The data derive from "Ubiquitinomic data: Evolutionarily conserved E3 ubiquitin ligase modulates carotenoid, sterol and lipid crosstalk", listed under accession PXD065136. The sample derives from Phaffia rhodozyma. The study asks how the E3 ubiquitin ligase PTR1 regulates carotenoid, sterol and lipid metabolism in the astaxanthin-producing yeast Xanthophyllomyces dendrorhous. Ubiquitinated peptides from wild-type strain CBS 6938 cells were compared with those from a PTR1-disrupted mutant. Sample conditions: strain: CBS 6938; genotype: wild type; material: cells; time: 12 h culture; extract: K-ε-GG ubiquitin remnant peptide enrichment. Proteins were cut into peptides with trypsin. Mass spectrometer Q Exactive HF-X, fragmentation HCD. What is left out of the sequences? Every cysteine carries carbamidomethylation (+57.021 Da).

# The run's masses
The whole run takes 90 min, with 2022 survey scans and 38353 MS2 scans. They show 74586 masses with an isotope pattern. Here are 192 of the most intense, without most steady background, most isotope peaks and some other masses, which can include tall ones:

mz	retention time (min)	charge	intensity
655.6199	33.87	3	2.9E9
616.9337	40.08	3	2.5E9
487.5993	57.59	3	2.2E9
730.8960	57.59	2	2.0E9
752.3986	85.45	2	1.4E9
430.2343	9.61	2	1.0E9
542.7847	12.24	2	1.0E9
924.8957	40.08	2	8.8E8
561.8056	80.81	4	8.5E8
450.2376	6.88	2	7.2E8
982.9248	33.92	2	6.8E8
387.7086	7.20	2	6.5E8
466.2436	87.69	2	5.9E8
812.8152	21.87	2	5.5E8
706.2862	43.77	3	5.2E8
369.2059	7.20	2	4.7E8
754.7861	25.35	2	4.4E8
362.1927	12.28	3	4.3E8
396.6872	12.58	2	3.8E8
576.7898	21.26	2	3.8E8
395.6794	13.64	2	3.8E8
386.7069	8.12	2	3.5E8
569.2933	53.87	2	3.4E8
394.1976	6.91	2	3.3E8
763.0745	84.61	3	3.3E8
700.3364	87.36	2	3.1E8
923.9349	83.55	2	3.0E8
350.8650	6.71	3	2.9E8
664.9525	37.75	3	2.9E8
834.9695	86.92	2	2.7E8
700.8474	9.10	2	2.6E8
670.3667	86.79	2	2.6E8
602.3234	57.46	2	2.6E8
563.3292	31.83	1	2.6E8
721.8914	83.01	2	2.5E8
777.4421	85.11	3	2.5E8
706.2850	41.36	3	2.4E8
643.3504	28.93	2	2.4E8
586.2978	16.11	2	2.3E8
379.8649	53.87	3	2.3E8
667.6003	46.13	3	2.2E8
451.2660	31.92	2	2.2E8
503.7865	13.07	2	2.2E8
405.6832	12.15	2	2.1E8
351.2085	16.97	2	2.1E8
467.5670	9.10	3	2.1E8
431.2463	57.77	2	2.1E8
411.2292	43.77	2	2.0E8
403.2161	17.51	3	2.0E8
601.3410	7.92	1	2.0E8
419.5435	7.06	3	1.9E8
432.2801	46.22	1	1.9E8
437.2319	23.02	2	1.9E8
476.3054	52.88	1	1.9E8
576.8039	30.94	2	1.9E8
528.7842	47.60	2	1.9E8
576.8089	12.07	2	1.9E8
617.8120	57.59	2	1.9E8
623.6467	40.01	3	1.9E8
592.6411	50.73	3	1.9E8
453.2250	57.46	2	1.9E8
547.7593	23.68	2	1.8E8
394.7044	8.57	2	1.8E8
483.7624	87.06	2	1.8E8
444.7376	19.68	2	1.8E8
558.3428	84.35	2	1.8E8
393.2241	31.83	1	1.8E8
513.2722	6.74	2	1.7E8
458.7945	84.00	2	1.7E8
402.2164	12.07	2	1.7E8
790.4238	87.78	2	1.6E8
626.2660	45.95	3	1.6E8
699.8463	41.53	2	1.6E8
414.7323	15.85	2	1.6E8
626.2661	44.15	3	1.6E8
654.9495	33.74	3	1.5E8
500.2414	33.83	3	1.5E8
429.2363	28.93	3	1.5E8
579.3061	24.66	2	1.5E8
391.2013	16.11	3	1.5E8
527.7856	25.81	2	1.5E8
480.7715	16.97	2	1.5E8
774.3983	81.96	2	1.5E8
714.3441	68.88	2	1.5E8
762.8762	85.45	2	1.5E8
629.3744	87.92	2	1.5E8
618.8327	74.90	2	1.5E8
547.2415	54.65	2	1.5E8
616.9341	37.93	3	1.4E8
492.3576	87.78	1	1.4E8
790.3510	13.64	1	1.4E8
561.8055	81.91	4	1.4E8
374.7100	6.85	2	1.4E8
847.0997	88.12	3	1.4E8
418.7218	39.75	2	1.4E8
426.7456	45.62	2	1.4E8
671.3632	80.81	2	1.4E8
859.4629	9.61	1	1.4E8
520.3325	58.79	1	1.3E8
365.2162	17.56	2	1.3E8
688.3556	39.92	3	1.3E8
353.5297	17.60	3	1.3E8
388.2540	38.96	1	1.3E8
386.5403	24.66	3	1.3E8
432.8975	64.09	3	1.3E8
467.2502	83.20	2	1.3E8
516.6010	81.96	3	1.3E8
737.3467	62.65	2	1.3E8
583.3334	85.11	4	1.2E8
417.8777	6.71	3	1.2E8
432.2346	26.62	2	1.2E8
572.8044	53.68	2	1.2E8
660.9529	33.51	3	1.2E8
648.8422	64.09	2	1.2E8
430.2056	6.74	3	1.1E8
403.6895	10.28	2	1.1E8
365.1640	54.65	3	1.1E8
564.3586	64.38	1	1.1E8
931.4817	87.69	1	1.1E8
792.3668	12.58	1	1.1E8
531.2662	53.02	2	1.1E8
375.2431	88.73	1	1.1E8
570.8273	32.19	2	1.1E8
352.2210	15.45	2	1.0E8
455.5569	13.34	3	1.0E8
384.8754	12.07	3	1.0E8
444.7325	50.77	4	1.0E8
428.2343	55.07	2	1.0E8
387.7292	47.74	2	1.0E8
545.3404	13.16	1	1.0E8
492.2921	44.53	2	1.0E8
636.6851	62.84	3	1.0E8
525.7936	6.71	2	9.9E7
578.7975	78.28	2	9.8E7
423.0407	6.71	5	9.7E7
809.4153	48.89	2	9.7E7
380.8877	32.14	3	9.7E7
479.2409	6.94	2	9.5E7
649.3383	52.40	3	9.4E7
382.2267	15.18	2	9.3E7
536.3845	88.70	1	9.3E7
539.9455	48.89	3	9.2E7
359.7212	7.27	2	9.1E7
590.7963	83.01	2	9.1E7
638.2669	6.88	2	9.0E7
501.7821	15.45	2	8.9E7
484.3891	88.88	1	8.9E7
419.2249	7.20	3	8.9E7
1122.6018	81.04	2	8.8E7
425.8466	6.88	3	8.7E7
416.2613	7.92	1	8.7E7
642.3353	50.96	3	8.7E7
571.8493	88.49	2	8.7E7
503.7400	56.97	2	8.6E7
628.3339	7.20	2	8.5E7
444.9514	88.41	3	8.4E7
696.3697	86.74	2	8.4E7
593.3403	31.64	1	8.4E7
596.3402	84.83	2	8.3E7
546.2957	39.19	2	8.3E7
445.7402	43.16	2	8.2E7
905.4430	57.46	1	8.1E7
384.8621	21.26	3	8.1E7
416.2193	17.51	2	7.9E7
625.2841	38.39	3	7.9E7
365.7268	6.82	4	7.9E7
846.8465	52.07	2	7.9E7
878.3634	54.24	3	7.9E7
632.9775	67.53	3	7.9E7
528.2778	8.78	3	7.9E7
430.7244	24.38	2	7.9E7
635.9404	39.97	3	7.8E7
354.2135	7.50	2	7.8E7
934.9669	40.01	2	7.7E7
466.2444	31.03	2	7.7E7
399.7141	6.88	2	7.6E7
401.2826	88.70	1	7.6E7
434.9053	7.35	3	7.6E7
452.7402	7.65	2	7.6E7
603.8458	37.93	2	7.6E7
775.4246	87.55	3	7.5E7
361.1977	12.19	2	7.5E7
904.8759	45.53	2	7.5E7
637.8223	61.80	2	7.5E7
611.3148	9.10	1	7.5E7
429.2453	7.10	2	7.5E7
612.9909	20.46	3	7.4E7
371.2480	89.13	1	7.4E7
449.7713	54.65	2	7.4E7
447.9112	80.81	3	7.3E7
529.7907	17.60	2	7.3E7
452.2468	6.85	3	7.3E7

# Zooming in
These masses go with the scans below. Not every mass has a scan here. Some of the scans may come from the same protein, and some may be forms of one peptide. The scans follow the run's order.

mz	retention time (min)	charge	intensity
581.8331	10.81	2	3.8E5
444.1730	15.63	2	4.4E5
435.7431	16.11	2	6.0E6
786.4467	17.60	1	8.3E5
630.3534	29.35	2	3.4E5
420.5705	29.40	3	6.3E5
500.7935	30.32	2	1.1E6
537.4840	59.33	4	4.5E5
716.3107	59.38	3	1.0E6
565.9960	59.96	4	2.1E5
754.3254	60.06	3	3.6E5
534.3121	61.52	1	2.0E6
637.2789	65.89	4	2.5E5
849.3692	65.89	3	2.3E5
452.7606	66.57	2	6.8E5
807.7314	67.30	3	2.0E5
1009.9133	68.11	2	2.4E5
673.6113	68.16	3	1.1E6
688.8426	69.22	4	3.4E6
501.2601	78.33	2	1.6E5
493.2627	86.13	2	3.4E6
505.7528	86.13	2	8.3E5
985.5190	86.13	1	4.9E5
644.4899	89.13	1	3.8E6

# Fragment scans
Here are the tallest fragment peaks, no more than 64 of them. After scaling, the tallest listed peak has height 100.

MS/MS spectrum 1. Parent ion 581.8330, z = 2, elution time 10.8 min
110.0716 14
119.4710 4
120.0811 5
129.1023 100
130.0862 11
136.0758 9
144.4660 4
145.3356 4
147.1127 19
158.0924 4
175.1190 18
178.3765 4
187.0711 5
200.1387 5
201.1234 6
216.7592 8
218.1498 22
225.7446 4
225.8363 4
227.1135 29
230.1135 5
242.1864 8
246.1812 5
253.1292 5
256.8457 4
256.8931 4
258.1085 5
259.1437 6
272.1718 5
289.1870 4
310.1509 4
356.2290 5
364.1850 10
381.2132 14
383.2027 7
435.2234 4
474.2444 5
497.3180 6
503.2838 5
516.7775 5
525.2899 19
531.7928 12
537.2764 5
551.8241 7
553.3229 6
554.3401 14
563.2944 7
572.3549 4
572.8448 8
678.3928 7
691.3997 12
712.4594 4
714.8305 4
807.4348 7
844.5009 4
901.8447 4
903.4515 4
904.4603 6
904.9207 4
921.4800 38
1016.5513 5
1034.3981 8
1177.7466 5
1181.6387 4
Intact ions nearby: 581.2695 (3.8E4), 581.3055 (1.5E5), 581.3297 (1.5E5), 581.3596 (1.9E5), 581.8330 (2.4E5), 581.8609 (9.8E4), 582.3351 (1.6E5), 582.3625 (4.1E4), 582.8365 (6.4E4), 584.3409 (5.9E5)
Peptide: LKNEK[GG]FAAK (confident)
Protein: Uncharacterized protein (A0A0F7STX2, Phaffia rhodozyma)
Marked peaks: 120.08 (F immonium), 129.10 (y1-H2O), 130.09 (y1-NH3), 147.11 (y1), 200.14 (y2-H2O), 201.12 (y2-NH3), 218.15 (y2), 242.19 (b2), 289.19 (y3), 356.23 (b3), 516.78 (y8-NH3++), 525.29 (y8++), 678.39 (y5), 807.43 (y6), 904.46 (y7-NH3), 921.48 (y7), 1016.55 (b8)

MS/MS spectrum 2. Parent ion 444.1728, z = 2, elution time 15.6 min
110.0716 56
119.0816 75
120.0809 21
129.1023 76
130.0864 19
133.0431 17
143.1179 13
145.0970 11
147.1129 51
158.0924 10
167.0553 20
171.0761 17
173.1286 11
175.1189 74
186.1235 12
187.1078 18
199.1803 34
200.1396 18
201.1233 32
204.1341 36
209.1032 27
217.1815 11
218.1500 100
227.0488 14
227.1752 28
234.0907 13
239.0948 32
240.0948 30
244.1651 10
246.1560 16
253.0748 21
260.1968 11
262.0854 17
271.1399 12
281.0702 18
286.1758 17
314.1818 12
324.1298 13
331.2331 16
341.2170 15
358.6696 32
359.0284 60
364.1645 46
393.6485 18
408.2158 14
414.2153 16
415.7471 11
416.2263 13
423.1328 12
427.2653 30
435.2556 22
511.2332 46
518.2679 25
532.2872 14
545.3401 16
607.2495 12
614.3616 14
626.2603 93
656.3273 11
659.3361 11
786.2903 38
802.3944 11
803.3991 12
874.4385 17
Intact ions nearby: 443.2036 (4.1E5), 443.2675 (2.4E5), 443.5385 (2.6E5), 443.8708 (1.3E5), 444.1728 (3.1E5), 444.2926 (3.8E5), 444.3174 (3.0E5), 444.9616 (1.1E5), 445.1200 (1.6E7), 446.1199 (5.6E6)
Peptide: TCDFCGK (confident)
Protein: 60s ribosomal protein l37a (A0A0F7SRP7, Phaffia rhodozyma)
Marked peaks: 120.08 (F immonium), 129.10 (y1-H2O), 130.09 (y1-NH3), 133.04 (C(cam) immonium), 147.11 (y1), 186.12 (y2-H2O), 187.11 (y2-NH3), 204.13 (y2), 234.09 (a2), 262.09 (b2), 364.16 (y3), 393.65 (y6++), 423.13 (CDF internal), 511.23 (y4), 626.26 (y5), 786.29 (y6)

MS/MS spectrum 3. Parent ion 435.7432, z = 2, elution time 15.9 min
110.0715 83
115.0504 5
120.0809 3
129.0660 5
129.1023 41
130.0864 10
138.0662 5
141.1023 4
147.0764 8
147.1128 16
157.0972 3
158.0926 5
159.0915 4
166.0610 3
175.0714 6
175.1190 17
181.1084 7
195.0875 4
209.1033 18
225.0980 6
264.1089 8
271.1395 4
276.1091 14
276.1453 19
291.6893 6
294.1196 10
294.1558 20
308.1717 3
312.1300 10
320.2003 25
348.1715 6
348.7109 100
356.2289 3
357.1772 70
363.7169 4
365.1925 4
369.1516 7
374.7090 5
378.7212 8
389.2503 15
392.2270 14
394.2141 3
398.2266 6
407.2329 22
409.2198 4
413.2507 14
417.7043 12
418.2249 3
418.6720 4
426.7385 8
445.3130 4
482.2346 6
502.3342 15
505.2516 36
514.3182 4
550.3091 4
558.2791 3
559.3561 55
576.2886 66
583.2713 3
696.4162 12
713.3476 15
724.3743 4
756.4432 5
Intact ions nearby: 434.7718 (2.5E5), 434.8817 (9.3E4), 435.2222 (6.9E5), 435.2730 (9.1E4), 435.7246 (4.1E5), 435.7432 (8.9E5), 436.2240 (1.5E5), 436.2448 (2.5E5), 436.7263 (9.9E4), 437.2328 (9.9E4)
Peptide: not identified
Seems to contain ions of: GVHASGWR (2+), giving 157.10 (b2), 175.12 (y1), 294.16 (b3), 365.19 (b4), 505.25 (y4), 576.29 (y5), 713.35 (y6)

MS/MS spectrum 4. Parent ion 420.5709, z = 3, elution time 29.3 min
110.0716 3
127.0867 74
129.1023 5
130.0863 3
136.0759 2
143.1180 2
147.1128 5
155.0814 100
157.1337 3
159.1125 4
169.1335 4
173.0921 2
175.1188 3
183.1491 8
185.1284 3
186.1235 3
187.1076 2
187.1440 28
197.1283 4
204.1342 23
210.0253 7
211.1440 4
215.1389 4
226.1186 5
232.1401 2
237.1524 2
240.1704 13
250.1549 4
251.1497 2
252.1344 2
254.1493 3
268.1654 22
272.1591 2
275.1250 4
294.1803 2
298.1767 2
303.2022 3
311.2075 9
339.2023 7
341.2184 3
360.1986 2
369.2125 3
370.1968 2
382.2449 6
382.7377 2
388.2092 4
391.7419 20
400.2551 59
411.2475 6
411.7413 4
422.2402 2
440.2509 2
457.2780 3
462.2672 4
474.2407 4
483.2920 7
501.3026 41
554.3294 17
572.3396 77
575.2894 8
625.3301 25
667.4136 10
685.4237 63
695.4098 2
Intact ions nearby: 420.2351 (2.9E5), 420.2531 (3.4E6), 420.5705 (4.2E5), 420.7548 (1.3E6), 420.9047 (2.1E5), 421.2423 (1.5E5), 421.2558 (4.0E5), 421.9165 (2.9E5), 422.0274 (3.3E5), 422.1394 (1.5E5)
Peptide: HHLLALTNQGR (confident)
Protein: FOG: RCC1 domain (A0A0F7SFM5, Phaffia rhodozyma)
Marked peaks: 110.07 (H immonium), 175.12 (y1), 232.14 (y2), 251.15 (b4++), 275.13 (b2), 360.20 (y3), 370.20 (b3-H2O), 388.21 (b3), 474.24 (y4), 575.29 (y5)
Probably co-isolated: GPLATPVGK (2+), giving 147.11 (y1), 155.08 (b2), 204.13 (y2), 268.17 (b3), 303.20 (y3), 339.20 (b4), 400.26 (y4), 440.25 (b5), 501.30 (y5), 572.34 (y6), 685.42 (y7)

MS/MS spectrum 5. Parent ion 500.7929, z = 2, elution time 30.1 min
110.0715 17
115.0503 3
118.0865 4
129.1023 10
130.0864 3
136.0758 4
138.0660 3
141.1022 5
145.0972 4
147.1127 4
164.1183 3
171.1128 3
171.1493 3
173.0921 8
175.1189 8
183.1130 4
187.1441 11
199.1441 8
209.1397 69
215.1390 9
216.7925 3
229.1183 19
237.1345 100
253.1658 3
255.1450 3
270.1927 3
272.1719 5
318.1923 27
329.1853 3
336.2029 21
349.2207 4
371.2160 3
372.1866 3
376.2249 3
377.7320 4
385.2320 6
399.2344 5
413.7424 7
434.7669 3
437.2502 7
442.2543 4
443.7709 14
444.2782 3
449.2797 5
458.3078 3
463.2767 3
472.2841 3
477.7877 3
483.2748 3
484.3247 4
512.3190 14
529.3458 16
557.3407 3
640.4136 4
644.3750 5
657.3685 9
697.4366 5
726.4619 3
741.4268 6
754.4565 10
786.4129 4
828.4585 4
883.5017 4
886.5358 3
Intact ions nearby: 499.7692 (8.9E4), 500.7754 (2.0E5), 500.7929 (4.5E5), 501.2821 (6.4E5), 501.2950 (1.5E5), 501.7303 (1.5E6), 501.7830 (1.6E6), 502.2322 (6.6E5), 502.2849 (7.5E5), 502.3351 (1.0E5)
Peptide: LRELK[GG]EV (fairly confident)
Protein: 60s ribosomal protein l37a (A0A0F7SRP7, Phaffia rhodozyma)
Marked peaks: 118.09 (y1), 229.12 (y2-H2O), 253.17 (b2-NH3), 270.19 (b2), 377.73 (b5++), 399.23 (b3), 442.25 (b6++), 484.32 (a4), 512.32 (b4), 726.46 (a5), 754.46 (b5), 883.50 (b6)

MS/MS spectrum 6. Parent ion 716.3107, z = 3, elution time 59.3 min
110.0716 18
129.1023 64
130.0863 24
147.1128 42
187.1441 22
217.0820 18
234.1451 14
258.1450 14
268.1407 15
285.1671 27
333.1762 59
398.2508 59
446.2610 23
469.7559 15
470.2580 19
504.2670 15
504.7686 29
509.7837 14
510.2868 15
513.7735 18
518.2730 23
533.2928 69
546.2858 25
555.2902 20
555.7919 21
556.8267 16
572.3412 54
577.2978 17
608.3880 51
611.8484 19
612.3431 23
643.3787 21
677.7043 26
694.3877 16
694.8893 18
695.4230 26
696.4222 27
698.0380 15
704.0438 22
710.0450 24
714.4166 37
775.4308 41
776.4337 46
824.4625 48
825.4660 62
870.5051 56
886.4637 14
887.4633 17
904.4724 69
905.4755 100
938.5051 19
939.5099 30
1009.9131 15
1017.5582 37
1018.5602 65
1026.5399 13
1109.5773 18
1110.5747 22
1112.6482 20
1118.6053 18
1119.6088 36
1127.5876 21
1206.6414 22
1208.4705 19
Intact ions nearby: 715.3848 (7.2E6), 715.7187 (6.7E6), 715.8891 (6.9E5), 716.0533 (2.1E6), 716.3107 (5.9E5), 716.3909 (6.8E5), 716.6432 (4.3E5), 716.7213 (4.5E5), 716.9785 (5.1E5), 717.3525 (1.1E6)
Peptide: KMEVWQHGTYTCDFCGK (tentative)
Protein: 60s ribosomal protein l37a (A0A0F7SRP7, Phaffia rhodozyma), if the peptide is right
Marked peaks: 110.07 (H immonium), 129.10 (y1-H2O), 130.09 (y1-NH3), 147.11 (y1), 1009.91 (y16++), 1208.47 (y10)

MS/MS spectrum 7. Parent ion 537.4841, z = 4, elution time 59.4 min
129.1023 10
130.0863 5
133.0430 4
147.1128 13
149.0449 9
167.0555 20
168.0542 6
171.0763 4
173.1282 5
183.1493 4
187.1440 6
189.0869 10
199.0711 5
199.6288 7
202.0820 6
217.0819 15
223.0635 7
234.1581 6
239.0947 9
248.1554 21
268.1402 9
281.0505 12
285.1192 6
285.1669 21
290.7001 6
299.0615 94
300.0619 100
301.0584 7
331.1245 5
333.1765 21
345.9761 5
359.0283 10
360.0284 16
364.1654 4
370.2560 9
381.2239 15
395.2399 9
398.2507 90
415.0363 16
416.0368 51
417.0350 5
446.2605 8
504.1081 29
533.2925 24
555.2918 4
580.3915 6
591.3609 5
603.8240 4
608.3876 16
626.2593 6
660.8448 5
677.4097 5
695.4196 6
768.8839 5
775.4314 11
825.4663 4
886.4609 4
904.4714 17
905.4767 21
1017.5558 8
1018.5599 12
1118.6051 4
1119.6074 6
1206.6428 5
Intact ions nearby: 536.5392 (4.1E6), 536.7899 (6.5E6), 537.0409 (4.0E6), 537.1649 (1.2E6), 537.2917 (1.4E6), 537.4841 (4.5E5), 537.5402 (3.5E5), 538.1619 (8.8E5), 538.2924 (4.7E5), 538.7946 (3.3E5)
Compared with scan 2, this peptide measures about 1259.58 Da heavier. Shared peaks include that scan's y1, y3 and y5.
Peptide: KMEVWQHGTYTCDFCGK (tentative)
Protein: 60s ribosomal protein l37a (A0A0F7SRP7, Phaffia rhodozyma), if the peptide is right
Marked peaks: 129.10 (y1-H2O), 130.09 (y1-NH3), 133.04 (C(cam) immonium), 147.11 (y1), 364.17 (y3), 626.26 (y5)

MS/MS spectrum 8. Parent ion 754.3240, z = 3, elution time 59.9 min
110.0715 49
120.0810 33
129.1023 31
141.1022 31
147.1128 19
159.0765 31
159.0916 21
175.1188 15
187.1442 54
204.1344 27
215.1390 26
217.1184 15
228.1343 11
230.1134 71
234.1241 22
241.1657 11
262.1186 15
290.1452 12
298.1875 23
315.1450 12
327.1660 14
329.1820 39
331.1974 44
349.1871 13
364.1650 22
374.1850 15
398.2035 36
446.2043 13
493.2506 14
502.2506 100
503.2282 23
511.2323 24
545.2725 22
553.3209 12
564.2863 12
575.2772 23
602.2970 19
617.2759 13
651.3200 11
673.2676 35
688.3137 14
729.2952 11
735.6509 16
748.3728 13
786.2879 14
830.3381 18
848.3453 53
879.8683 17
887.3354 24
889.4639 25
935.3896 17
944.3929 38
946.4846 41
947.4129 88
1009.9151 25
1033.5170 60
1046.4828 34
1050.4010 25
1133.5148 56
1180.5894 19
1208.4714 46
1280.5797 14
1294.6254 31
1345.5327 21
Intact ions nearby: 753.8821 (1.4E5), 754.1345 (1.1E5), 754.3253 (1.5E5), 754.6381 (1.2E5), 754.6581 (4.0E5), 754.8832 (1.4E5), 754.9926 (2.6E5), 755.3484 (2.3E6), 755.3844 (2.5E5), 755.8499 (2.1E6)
Against scan 2, the neutral mass is about 1373.62 Da heavier. Shared peaks include that scan's y1, y2, y3, y4 and y6.
Peptide: K[GG]MEVWQHGTYTCDFCGK (confident)
Protein: 60s ribosomal protein l37a (A0A0F7SRP7, Phaffia rhodozyma)
Marked peaks: 110.07 (H immonium), 120.08 (F immonium), 129.10 (y1-H2O), 147.11 (y1), 159.09 (W immonium), 204.13 (y2), 364.17 (y3), 374.19 (b2), 503.23 (b3), 511.23 (y4), 602.30 (b4), 673.27 (y11++), 786.29 (y6), 830.34 (y13++), 879.87 (y14++), 887.34 (y7), 935.39 (y15-H2O++), 944.39 (y15++), 1009.92 (y16++), 1050.40 (y8), 1208.47 (y10), 1345.53 (y11)
Probably co-isolated: TINFSGPSSSSLPSK (2+), giving 215.14 (b2), 329.18 (b3), 331.20 (y3), 889.46 (y9), 946.48 (y10), 1033.52 (y11), 1180.59 (y12), 1294.63 (y13)

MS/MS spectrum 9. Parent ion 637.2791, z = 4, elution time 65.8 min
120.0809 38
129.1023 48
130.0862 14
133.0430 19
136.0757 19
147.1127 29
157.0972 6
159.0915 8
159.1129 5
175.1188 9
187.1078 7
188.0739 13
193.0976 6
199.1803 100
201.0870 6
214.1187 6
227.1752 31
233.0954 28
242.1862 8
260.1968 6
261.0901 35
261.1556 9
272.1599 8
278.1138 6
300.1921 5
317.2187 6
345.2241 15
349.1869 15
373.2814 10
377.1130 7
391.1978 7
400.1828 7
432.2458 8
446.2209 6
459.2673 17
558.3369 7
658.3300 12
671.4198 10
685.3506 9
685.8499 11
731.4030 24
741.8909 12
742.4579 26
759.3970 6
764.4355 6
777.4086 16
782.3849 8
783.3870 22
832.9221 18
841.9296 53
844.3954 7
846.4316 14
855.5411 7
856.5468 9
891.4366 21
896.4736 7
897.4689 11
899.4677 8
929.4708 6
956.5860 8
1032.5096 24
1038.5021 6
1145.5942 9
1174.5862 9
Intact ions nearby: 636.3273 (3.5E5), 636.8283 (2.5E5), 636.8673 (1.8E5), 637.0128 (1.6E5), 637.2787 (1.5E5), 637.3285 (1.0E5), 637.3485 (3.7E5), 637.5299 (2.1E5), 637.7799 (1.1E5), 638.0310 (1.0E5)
Peptide: MEVWQHGTYTCDFCGK[GG]DAVK (fairly confident)
Protein: 60s ribosomal protein l37a (A0A0F7SRP7, Phaffia rhodozyma)
Marked peaks: 120.08 (F immonium), 129.10 (y1-H2O), 130.09 (y1-NH3), 133.04 (C(cam) immonium), 136.08 (Y immonium), 147.11 (y1), 159.09 (W immonium), 159.11 (y3++), 233.10 (a2), 261.09 (b2), 300.19 (y3-NH3), 317.22 (y3), 377.11 (TCD internal), 432.25 (y4), 446.22 (y7++), 731.40 (y6), 891.44 (y7), 1038.50 (y8)
Probably co-isolated: KLWSEVADGIR (2+), giving 175.12 (y1), 242.19 (b2), 345.22 (y3), 759.40 (y7), 846.43 (y8), 929.47 (b8), 1032.51 (y9), 1145.59 (y10)

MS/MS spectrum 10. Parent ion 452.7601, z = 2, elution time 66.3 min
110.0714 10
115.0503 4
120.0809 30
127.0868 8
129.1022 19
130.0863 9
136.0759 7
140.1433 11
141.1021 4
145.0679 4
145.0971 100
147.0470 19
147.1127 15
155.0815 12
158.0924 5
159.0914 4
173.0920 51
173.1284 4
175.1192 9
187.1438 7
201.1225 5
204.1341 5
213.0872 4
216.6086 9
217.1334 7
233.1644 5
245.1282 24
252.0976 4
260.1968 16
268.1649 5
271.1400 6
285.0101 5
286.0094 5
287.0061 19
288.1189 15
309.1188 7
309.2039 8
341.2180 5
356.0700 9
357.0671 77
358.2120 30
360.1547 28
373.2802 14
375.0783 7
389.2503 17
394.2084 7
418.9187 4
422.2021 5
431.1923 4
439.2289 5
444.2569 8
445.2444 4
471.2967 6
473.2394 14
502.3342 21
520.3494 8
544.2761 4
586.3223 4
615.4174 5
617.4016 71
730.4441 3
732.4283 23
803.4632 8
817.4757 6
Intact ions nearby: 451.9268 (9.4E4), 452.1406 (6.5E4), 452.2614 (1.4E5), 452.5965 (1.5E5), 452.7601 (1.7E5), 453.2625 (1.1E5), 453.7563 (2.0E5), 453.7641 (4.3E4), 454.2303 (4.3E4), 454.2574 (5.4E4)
Peptide: TADPFILK (confident)
Protein: FOG: RCC1 domain (A0A0F7SFM5, Phaffia rhodozyma)
Marked peaks: 120.08 (F immonium), 129.10 (y1-H2O), 130.09 (y1-NH3), 145.10 (a2), 147.11 (y1), 155.08 (b2-H2O), 173.09 (b2), 213.09 (DP internal), 217.13 (PF-CO internal), 245.13 (PF internal), 260.20 (y2), 288.12 (b3), 309.20 (y5++), 358.21 (PFI internal), 360.15 (DPF internal), 373.28 (y3), 431.19 (ADPF internal), 471.30 (PFIL internal), 473.24 (DPFI internal), 520.35 (y4), 617.40 (y5), 732.43 (y6), 803.46 (y7)

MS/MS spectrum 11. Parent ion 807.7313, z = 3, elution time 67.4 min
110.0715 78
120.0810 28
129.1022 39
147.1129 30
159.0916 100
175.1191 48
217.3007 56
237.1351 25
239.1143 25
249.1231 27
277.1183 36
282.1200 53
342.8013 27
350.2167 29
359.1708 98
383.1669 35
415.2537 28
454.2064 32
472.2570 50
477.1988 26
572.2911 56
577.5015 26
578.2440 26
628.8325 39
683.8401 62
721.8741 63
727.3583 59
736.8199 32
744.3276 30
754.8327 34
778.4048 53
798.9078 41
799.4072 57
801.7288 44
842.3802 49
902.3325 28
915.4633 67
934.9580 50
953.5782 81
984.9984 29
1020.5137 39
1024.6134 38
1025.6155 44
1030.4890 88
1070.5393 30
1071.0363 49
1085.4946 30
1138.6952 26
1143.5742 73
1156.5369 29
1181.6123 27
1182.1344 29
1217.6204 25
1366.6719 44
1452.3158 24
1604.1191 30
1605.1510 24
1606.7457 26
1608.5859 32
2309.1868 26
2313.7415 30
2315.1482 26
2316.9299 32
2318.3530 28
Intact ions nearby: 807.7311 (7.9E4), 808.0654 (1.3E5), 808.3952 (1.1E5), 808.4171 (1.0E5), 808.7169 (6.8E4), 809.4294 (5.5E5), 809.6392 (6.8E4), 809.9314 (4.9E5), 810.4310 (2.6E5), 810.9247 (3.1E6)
Peptide: SGHTAVSLNTSPLADKDGGFAYGR (fairly confident)
Protein: FOG: RCC1 domain (A0A0F7SFM5, Phaffia rhodozyma)
Marked peaks: 110.07 (H immonium), 120.08 (F immonium), 175.12 (y1), 282.12 (b3), 383.17 (b4), 454.21 (b5), 683.84 (y13++), 727.36 (y7), 801.73 (precursor-H2O+++), 842.38 (y8), 934.96 (y18++), 1070.54 (y21++), 1071.04 (y21++ M+1), 1085.49 (y10), 1156.54 (y11), 1366.67 (y13)

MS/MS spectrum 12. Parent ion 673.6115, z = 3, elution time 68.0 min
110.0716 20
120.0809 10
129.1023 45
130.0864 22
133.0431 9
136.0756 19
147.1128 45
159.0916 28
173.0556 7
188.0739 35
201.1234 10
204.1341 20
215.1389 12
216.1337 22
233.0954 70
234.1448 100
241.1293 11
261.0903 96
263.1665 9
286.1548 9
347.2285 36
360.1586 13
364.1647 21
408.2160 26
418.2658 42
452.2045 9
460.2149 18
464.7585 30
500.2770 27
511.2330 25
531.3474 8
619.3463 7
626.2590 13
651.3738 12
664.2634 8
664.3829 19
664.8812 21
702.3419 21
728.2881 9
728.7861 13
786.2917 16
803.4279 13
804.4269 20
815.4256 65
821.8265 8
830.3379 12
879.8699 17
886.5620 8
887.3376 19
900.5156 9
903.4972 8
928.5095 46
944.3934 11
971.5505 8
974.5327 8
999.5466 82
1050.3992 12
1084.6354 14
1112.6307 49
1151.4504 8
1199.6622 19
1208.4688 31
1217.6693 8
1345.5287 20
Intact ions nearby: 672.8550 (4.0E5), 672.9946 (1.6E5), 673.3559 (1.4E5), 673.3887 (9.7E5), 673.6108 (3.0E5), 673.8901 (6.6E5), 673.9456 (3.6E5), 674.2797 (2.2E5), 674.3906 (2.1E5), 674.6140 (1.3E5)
Compared with scan 2, this peptide measures about 1131.48 Da heavier. Recurring here: scan 2's y1, y2, y3, y4, y5 and y6.
Peptide: MEVWQHGTYTCDFCGK (confident)
Protein: 60s ribosomal protein l37a (A0A0F7SRP7, Phaffia rhodozyma)
Marked peaks: 110.07 (H immonium), 120.08 (F immonium), 129.10 (y1-H2O), 130.09 (y1-NH3), 133.04 (C(cam) immonium), 136.08 (Y immonium), 147.11 (y1), 159.09 (W immonium), 204.13 (y2), 233.10 (a2), 261.09 (b2), 360.16 (b3), 364.16 (y3), 452.20 (WQH internal), 511.23 (y4), 626.26 (y5), 664.26 (y11-H2O++), 728.29 (y12-H2O++), 728.79 (y12-NH3++), 786.29 (y6), 821.83 (y13-NH3++), 830.34 (y13++), 879.87 (y14++), 887.34 (y7), 944.39 (y15++), 1050.40 (y8), 1151.45 (y9), 1208.47 (y10), 1345.53 (y11)
Probably co-isolated: TRSDIELIALSK (2+), giving 234.14 (y2), 347.23 (y3), 418.27 (y4), 460.21 (b4), 531.35 (y5), 702.34 (b6), 815.43 (b7), 886.56 (y8), 928.51 (b8), 999.55 (b9), 1112.63 (b10), 1199.66 (b11)

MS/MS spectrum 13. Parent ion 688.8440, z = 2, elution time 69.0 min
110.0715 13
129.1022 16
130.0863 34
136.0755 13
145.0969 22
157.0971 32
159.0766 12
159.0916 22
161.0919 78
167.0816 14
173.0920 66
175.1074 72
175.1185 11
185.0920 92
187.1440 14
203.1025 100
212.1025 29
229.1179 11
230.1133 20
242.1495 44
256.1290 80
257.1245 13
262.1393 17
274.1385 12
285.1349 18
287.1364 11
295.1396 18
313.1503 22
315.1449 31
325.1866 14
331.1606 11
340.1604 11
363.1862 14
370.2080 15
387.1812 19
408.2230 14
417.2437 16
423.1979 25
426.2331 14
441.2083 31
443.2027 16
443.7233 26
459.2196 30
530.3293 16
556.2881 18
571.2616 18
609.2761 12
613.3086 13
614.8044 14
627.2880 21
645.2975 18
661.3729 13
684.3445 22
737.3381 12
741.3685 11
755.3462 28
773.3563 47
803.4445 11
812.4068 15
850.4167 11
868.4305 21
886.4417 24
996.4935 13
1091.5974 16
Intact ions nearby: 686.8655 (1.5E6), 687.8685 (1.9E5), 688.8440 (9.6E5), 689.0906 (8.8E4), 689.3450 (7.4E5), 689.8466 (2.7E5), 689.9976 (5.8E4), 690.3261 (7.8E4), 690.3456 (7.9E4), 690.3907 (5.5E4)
Peptide: TTAGGAWQLQTTAA (confident)
Protein: 60s ribosomal protein l37a (A0A0F7SRP7, Phaffia rhodozyma)
Marked peaks: 145.10 (TA-CO internal), 159.09 (W immonium), 161.09 (y2), 173.09 (TA internal), 175.11 (a2), 185.09 (b2-H2O), 203.10 (b2), 212.10 (QT-H2O internal), 230.11 (QT internal), 242.15 (QL internal), 256.13 (b3-H2O), 257.12 (AGGA internal), 262.14 (y3), 274.14 (b3), 287.14 (TAGG internal), 313.15 (b4-H2O), 315.14 (WQ internal), 331.16 (b4), 363.19 (y4), 370.21 (QLQ internal), 441.21 (b6-H2O), 443.20 (GAWQ internal), 459.22 (b6), 556.29 (WQLQ internal), 627.29 (b7-H2O), 645.30 (b7), 755.35 (b8-H2O), 773.36 (b8), 868.43 (b9-H2O), 886.44 (b9), 996.49 (b10-H2O)

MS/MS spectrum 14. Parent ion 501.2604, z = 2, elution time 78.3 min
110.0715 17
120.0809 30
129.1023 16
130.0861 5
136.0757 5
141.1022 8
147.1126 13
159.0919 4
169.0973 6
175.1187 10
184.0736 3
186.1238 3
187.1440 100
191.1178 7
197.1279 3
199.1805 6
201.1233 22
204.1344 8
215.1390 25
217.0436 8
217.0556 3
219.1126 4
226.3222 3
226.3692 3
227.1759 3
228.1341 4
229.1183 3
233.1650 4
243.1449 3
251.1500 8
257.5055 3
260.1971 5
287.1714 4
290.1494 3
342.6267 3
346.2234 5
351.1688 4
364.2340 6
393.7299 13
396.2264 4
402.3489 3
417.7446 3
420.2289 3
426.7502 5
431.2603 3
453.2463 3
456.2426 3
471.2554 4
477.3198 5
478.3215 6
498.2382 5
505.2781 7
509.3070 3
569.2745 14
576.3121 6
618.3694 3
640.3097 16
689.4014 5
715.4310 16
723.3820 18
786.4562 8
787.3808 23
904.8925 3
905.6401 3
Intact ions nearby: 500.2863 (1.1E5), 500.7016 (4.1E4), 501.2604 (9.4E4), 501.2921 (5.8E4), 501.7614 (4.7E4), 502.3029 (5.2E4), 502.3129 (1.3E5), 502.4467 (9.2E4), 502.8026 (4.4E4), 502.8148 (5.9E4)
Peptide: TLFAAFM[Oxidation]GK (confident)
Protein: Uncharacterized conserved protein (A0A0F7SMS9, Phaffia rhodozyma)
Marked peaks: 120.08 (F immonium), 129.10 (y1-H2O), 130.09 (y1-NH3), 147.11 (y1), 186.12 (y2-H2O), 187.14 (a2), 191.12 (FA-CO internal), 197.13 (b2-H2O), 204.13 (y2), 215.14 (b2), 219.11 (FA internal), 287.17 (y3-CH4SO), 290.15 (FAA internal), 351.17 (y3), 498.24 (y4), 505.28 (y5-CH4SO), 569.27 (y5), 576.31 (y6-CH4SO), 640.31 (y6), 723.38 (y7-CH4SO), 787.38 (y7)

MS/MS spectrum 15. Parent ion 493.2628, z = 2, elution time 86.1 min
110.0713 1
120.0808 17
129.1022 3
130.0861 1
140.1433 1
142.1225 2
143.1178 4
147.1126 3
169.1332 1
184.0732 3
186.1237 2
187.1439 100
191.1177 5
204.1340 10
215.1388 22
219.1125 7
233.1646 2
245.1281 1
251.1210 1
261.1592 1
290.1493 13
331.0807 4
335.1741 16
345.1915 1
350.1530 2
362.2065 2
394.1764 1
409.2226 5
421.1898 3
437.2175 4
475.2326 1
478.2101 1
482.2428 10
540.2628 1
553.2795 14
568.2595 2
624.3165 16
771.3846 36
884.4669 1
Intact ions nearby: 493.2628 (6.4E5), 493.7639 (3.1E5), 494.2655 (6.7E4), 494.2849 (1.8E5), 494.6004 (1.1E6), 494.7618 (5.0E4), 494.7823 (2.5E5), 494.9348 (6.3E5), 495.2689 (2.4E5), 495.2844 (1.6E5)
Compared with scan 14, this peptide measures about 16.00 Da lighter. Shared peaks include that scan's b2, y1 and y2. Shifted by that mass: that scan's y3 to 335.17, y4 to 482.24, y5 to 553.28, y6 to 624.32, y7 to 771.38.
Peptide: TLFAAFMGK (confident)
Protein: Uncharacterized conserved protein (A0A0F7SMS9, Phaffia rhodozyma)
Marked peaks: 120.08 (F immonium), 129.10 (y1-H2O), 130.09 (y1-NH3), 147.11 (y1), 186.12 (y2-H2O), 187.14 (a2), 191.12 (FA-CO internal), 204.13 (y2), 215.14 (b2), 219.11 (FA internal), 233.16 (LF-CO internal), 261.16 (LF internal), 290.15 (FAA internal), 335.17 (y3), 350.15 (AFM internal), 362.21 (b3), 421.19 (AAFM internal), 437.22 (FAAF internal), 482.24 (y4), 553.28 (y5), 624.32 (y6), 771.38 (y7), 884.47 (y8)

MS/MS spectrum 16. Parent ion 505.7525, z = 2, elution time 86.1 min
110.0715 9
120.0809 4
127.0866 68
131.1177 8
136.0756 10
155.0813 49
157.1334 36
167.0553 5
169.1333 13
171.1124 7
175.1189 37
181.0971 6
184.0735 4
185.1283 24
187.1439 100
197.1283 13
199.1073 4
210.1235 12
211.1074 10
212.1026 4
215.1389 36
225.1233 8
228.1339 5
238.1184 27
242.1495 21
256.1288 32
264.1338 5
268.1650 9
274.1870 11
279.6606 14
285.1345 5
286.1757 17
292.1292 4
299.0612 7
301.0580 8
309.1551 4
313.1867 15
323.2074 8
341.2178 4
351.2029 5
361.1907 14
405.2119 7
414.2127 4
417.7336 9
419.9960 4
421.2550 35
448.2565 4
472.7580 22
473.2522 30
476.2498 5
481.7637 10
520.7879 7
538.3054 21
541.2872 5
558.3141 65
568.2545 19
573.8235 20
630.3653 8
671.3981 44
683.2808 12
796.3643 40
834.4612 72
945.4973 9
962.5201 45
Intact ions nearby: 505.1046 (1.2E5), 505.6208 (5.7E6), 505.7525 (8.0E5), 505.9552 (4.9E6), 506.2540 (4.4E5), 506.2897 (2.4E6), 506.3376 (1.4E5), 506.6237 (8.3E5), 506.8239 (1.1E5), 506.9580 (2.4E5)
Peptide: TILDMFDR (leaning)
Protein: Uncharacterized conserved protein (A0A0F7SMS9, Phaffia rhodozyma), if the peptide is right
Marked peaks: 120.08 (F immonium), 175.12 (y1), 187.14 (a2), 197.13 (b2-H2O), 215.14 (b2), 568.25 (y4), 683.28 (y5), 796.36 (y6)
Probably co-isolated: GPTLALQYLHFVR (3+), giving 155.08 (b2), 256.13 (b3), 274.19 (y2), 421.26 (y3), 558.31 (y4), 671.40 (y5), 834.46 (y6), 962.52 (y7)

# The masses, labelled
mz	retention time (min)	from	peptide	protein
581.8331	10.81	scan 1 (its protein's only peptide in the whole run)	LKNEK[GG]FAAK	Uncharacterized protein (A0A0F7STX2) (rests on one peptide)
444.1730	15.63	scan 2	TCDFCGK	60s ribosomal protein l37a (A0A0F7SRP7)
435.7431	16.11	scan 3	no label	-
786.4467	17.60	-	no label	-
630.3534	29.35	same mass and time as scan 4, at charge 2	HHLLALTNQGR	FOG: RCC1 domain (A0A0F7SFM5)
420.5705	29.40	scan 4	HHLLALTNQGR	FOG: RCC1 domain (A0A0F7SFM5)
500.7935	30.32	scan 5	LRELK[GG]EV	60s ribosomal protein l37a (A0A0F7SRP7)
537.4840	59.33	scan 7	KMEVWQHGTYTCDFCGK (uncertain)	60s ribosomal protein l37a (A0A0F7SRP7), if the peptide is right
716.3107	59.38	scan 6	KMEVWQHGTYTCDFCGK (uncertain)	60s ribosomal protein l37a (A0A0F7SRP7), if the peptide is right
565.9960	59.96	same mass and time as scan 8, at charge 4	K[GG]MEVWQHGTYTCDFCGK	60s ribosomal protein l37a (A0A0F7SRP7)
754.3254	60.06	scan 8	K[GG]MEVWQHGTYTCDFCGK	60s ribosomal protein l37a (A0A0F7SRP7)
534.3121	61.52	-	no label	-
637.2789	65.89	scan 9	MEVWQHGTYTCDFCGK[GG]DAVK	60s ribosomal protein l37a (A0A0F7SRP7)
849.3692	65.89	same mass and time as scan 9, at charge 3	MEVWQHGTYTCDFCGK[GG]DAVK	60s ribosomal protein l37a (A0A0F7SRP7)
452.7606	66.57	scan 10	TADPFILK	FOG: RCC1 domain (A0A0F7SFM5)
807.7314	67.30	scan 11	SGHTAVSLNTSPLADKDGGFAYGR	FOG: RCC1 domain (A0A0F7SFM5)
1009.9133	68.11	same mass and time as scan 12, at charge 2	MEVWQHGTYTCDFCGK	60s ribosomal protein l37a (A0A0F7SRP7)
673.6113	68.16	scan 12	MEVWQHGTYTCDFCGK	60s ribosomal protein l37a (A0A0F7SRP7)
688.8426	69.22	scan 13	TTAGGAWQLQTTAA	60s ribosomal protein l37a (A0A0F7SRP7)
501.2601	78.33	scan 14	TLFAAFM[Oxidation]GK	Uncharacterized conserved protein (A0A0F7SMS9)
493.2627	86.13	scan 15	TLFAAFMGK	Uncharacterized conserved protein (A0A0F7SMS9)
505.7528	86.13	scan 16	TILDMFDR (uncertain)	Uncharacterized conserved protein (A0A0F7SMS9), if the peptide is right
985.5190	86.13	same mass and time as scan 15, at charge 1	TLFAAFMGK	Uncharacterized conserved protein (A0A0F7SMS9)
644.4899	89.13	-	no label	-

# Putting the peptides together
- Scans 2, 5, 8, 9, 12 and 13: 6 peptides of 60s ribosomal protein l37a (A0A0F7SRP7, Phaffia rhodozyma). These scans cover residues 28-48, 63-76 and 86-92 of its 92 residues. Scans 6 and 7 may belong here too.
- Scans 4, 10 and 11: 3 peptides of FOG: RCC1 domain (A0A0F7SFM5, Phaffia rhodozyma). These scans cover residues 271-281, 345-352 and 552-575 of its 681 residues.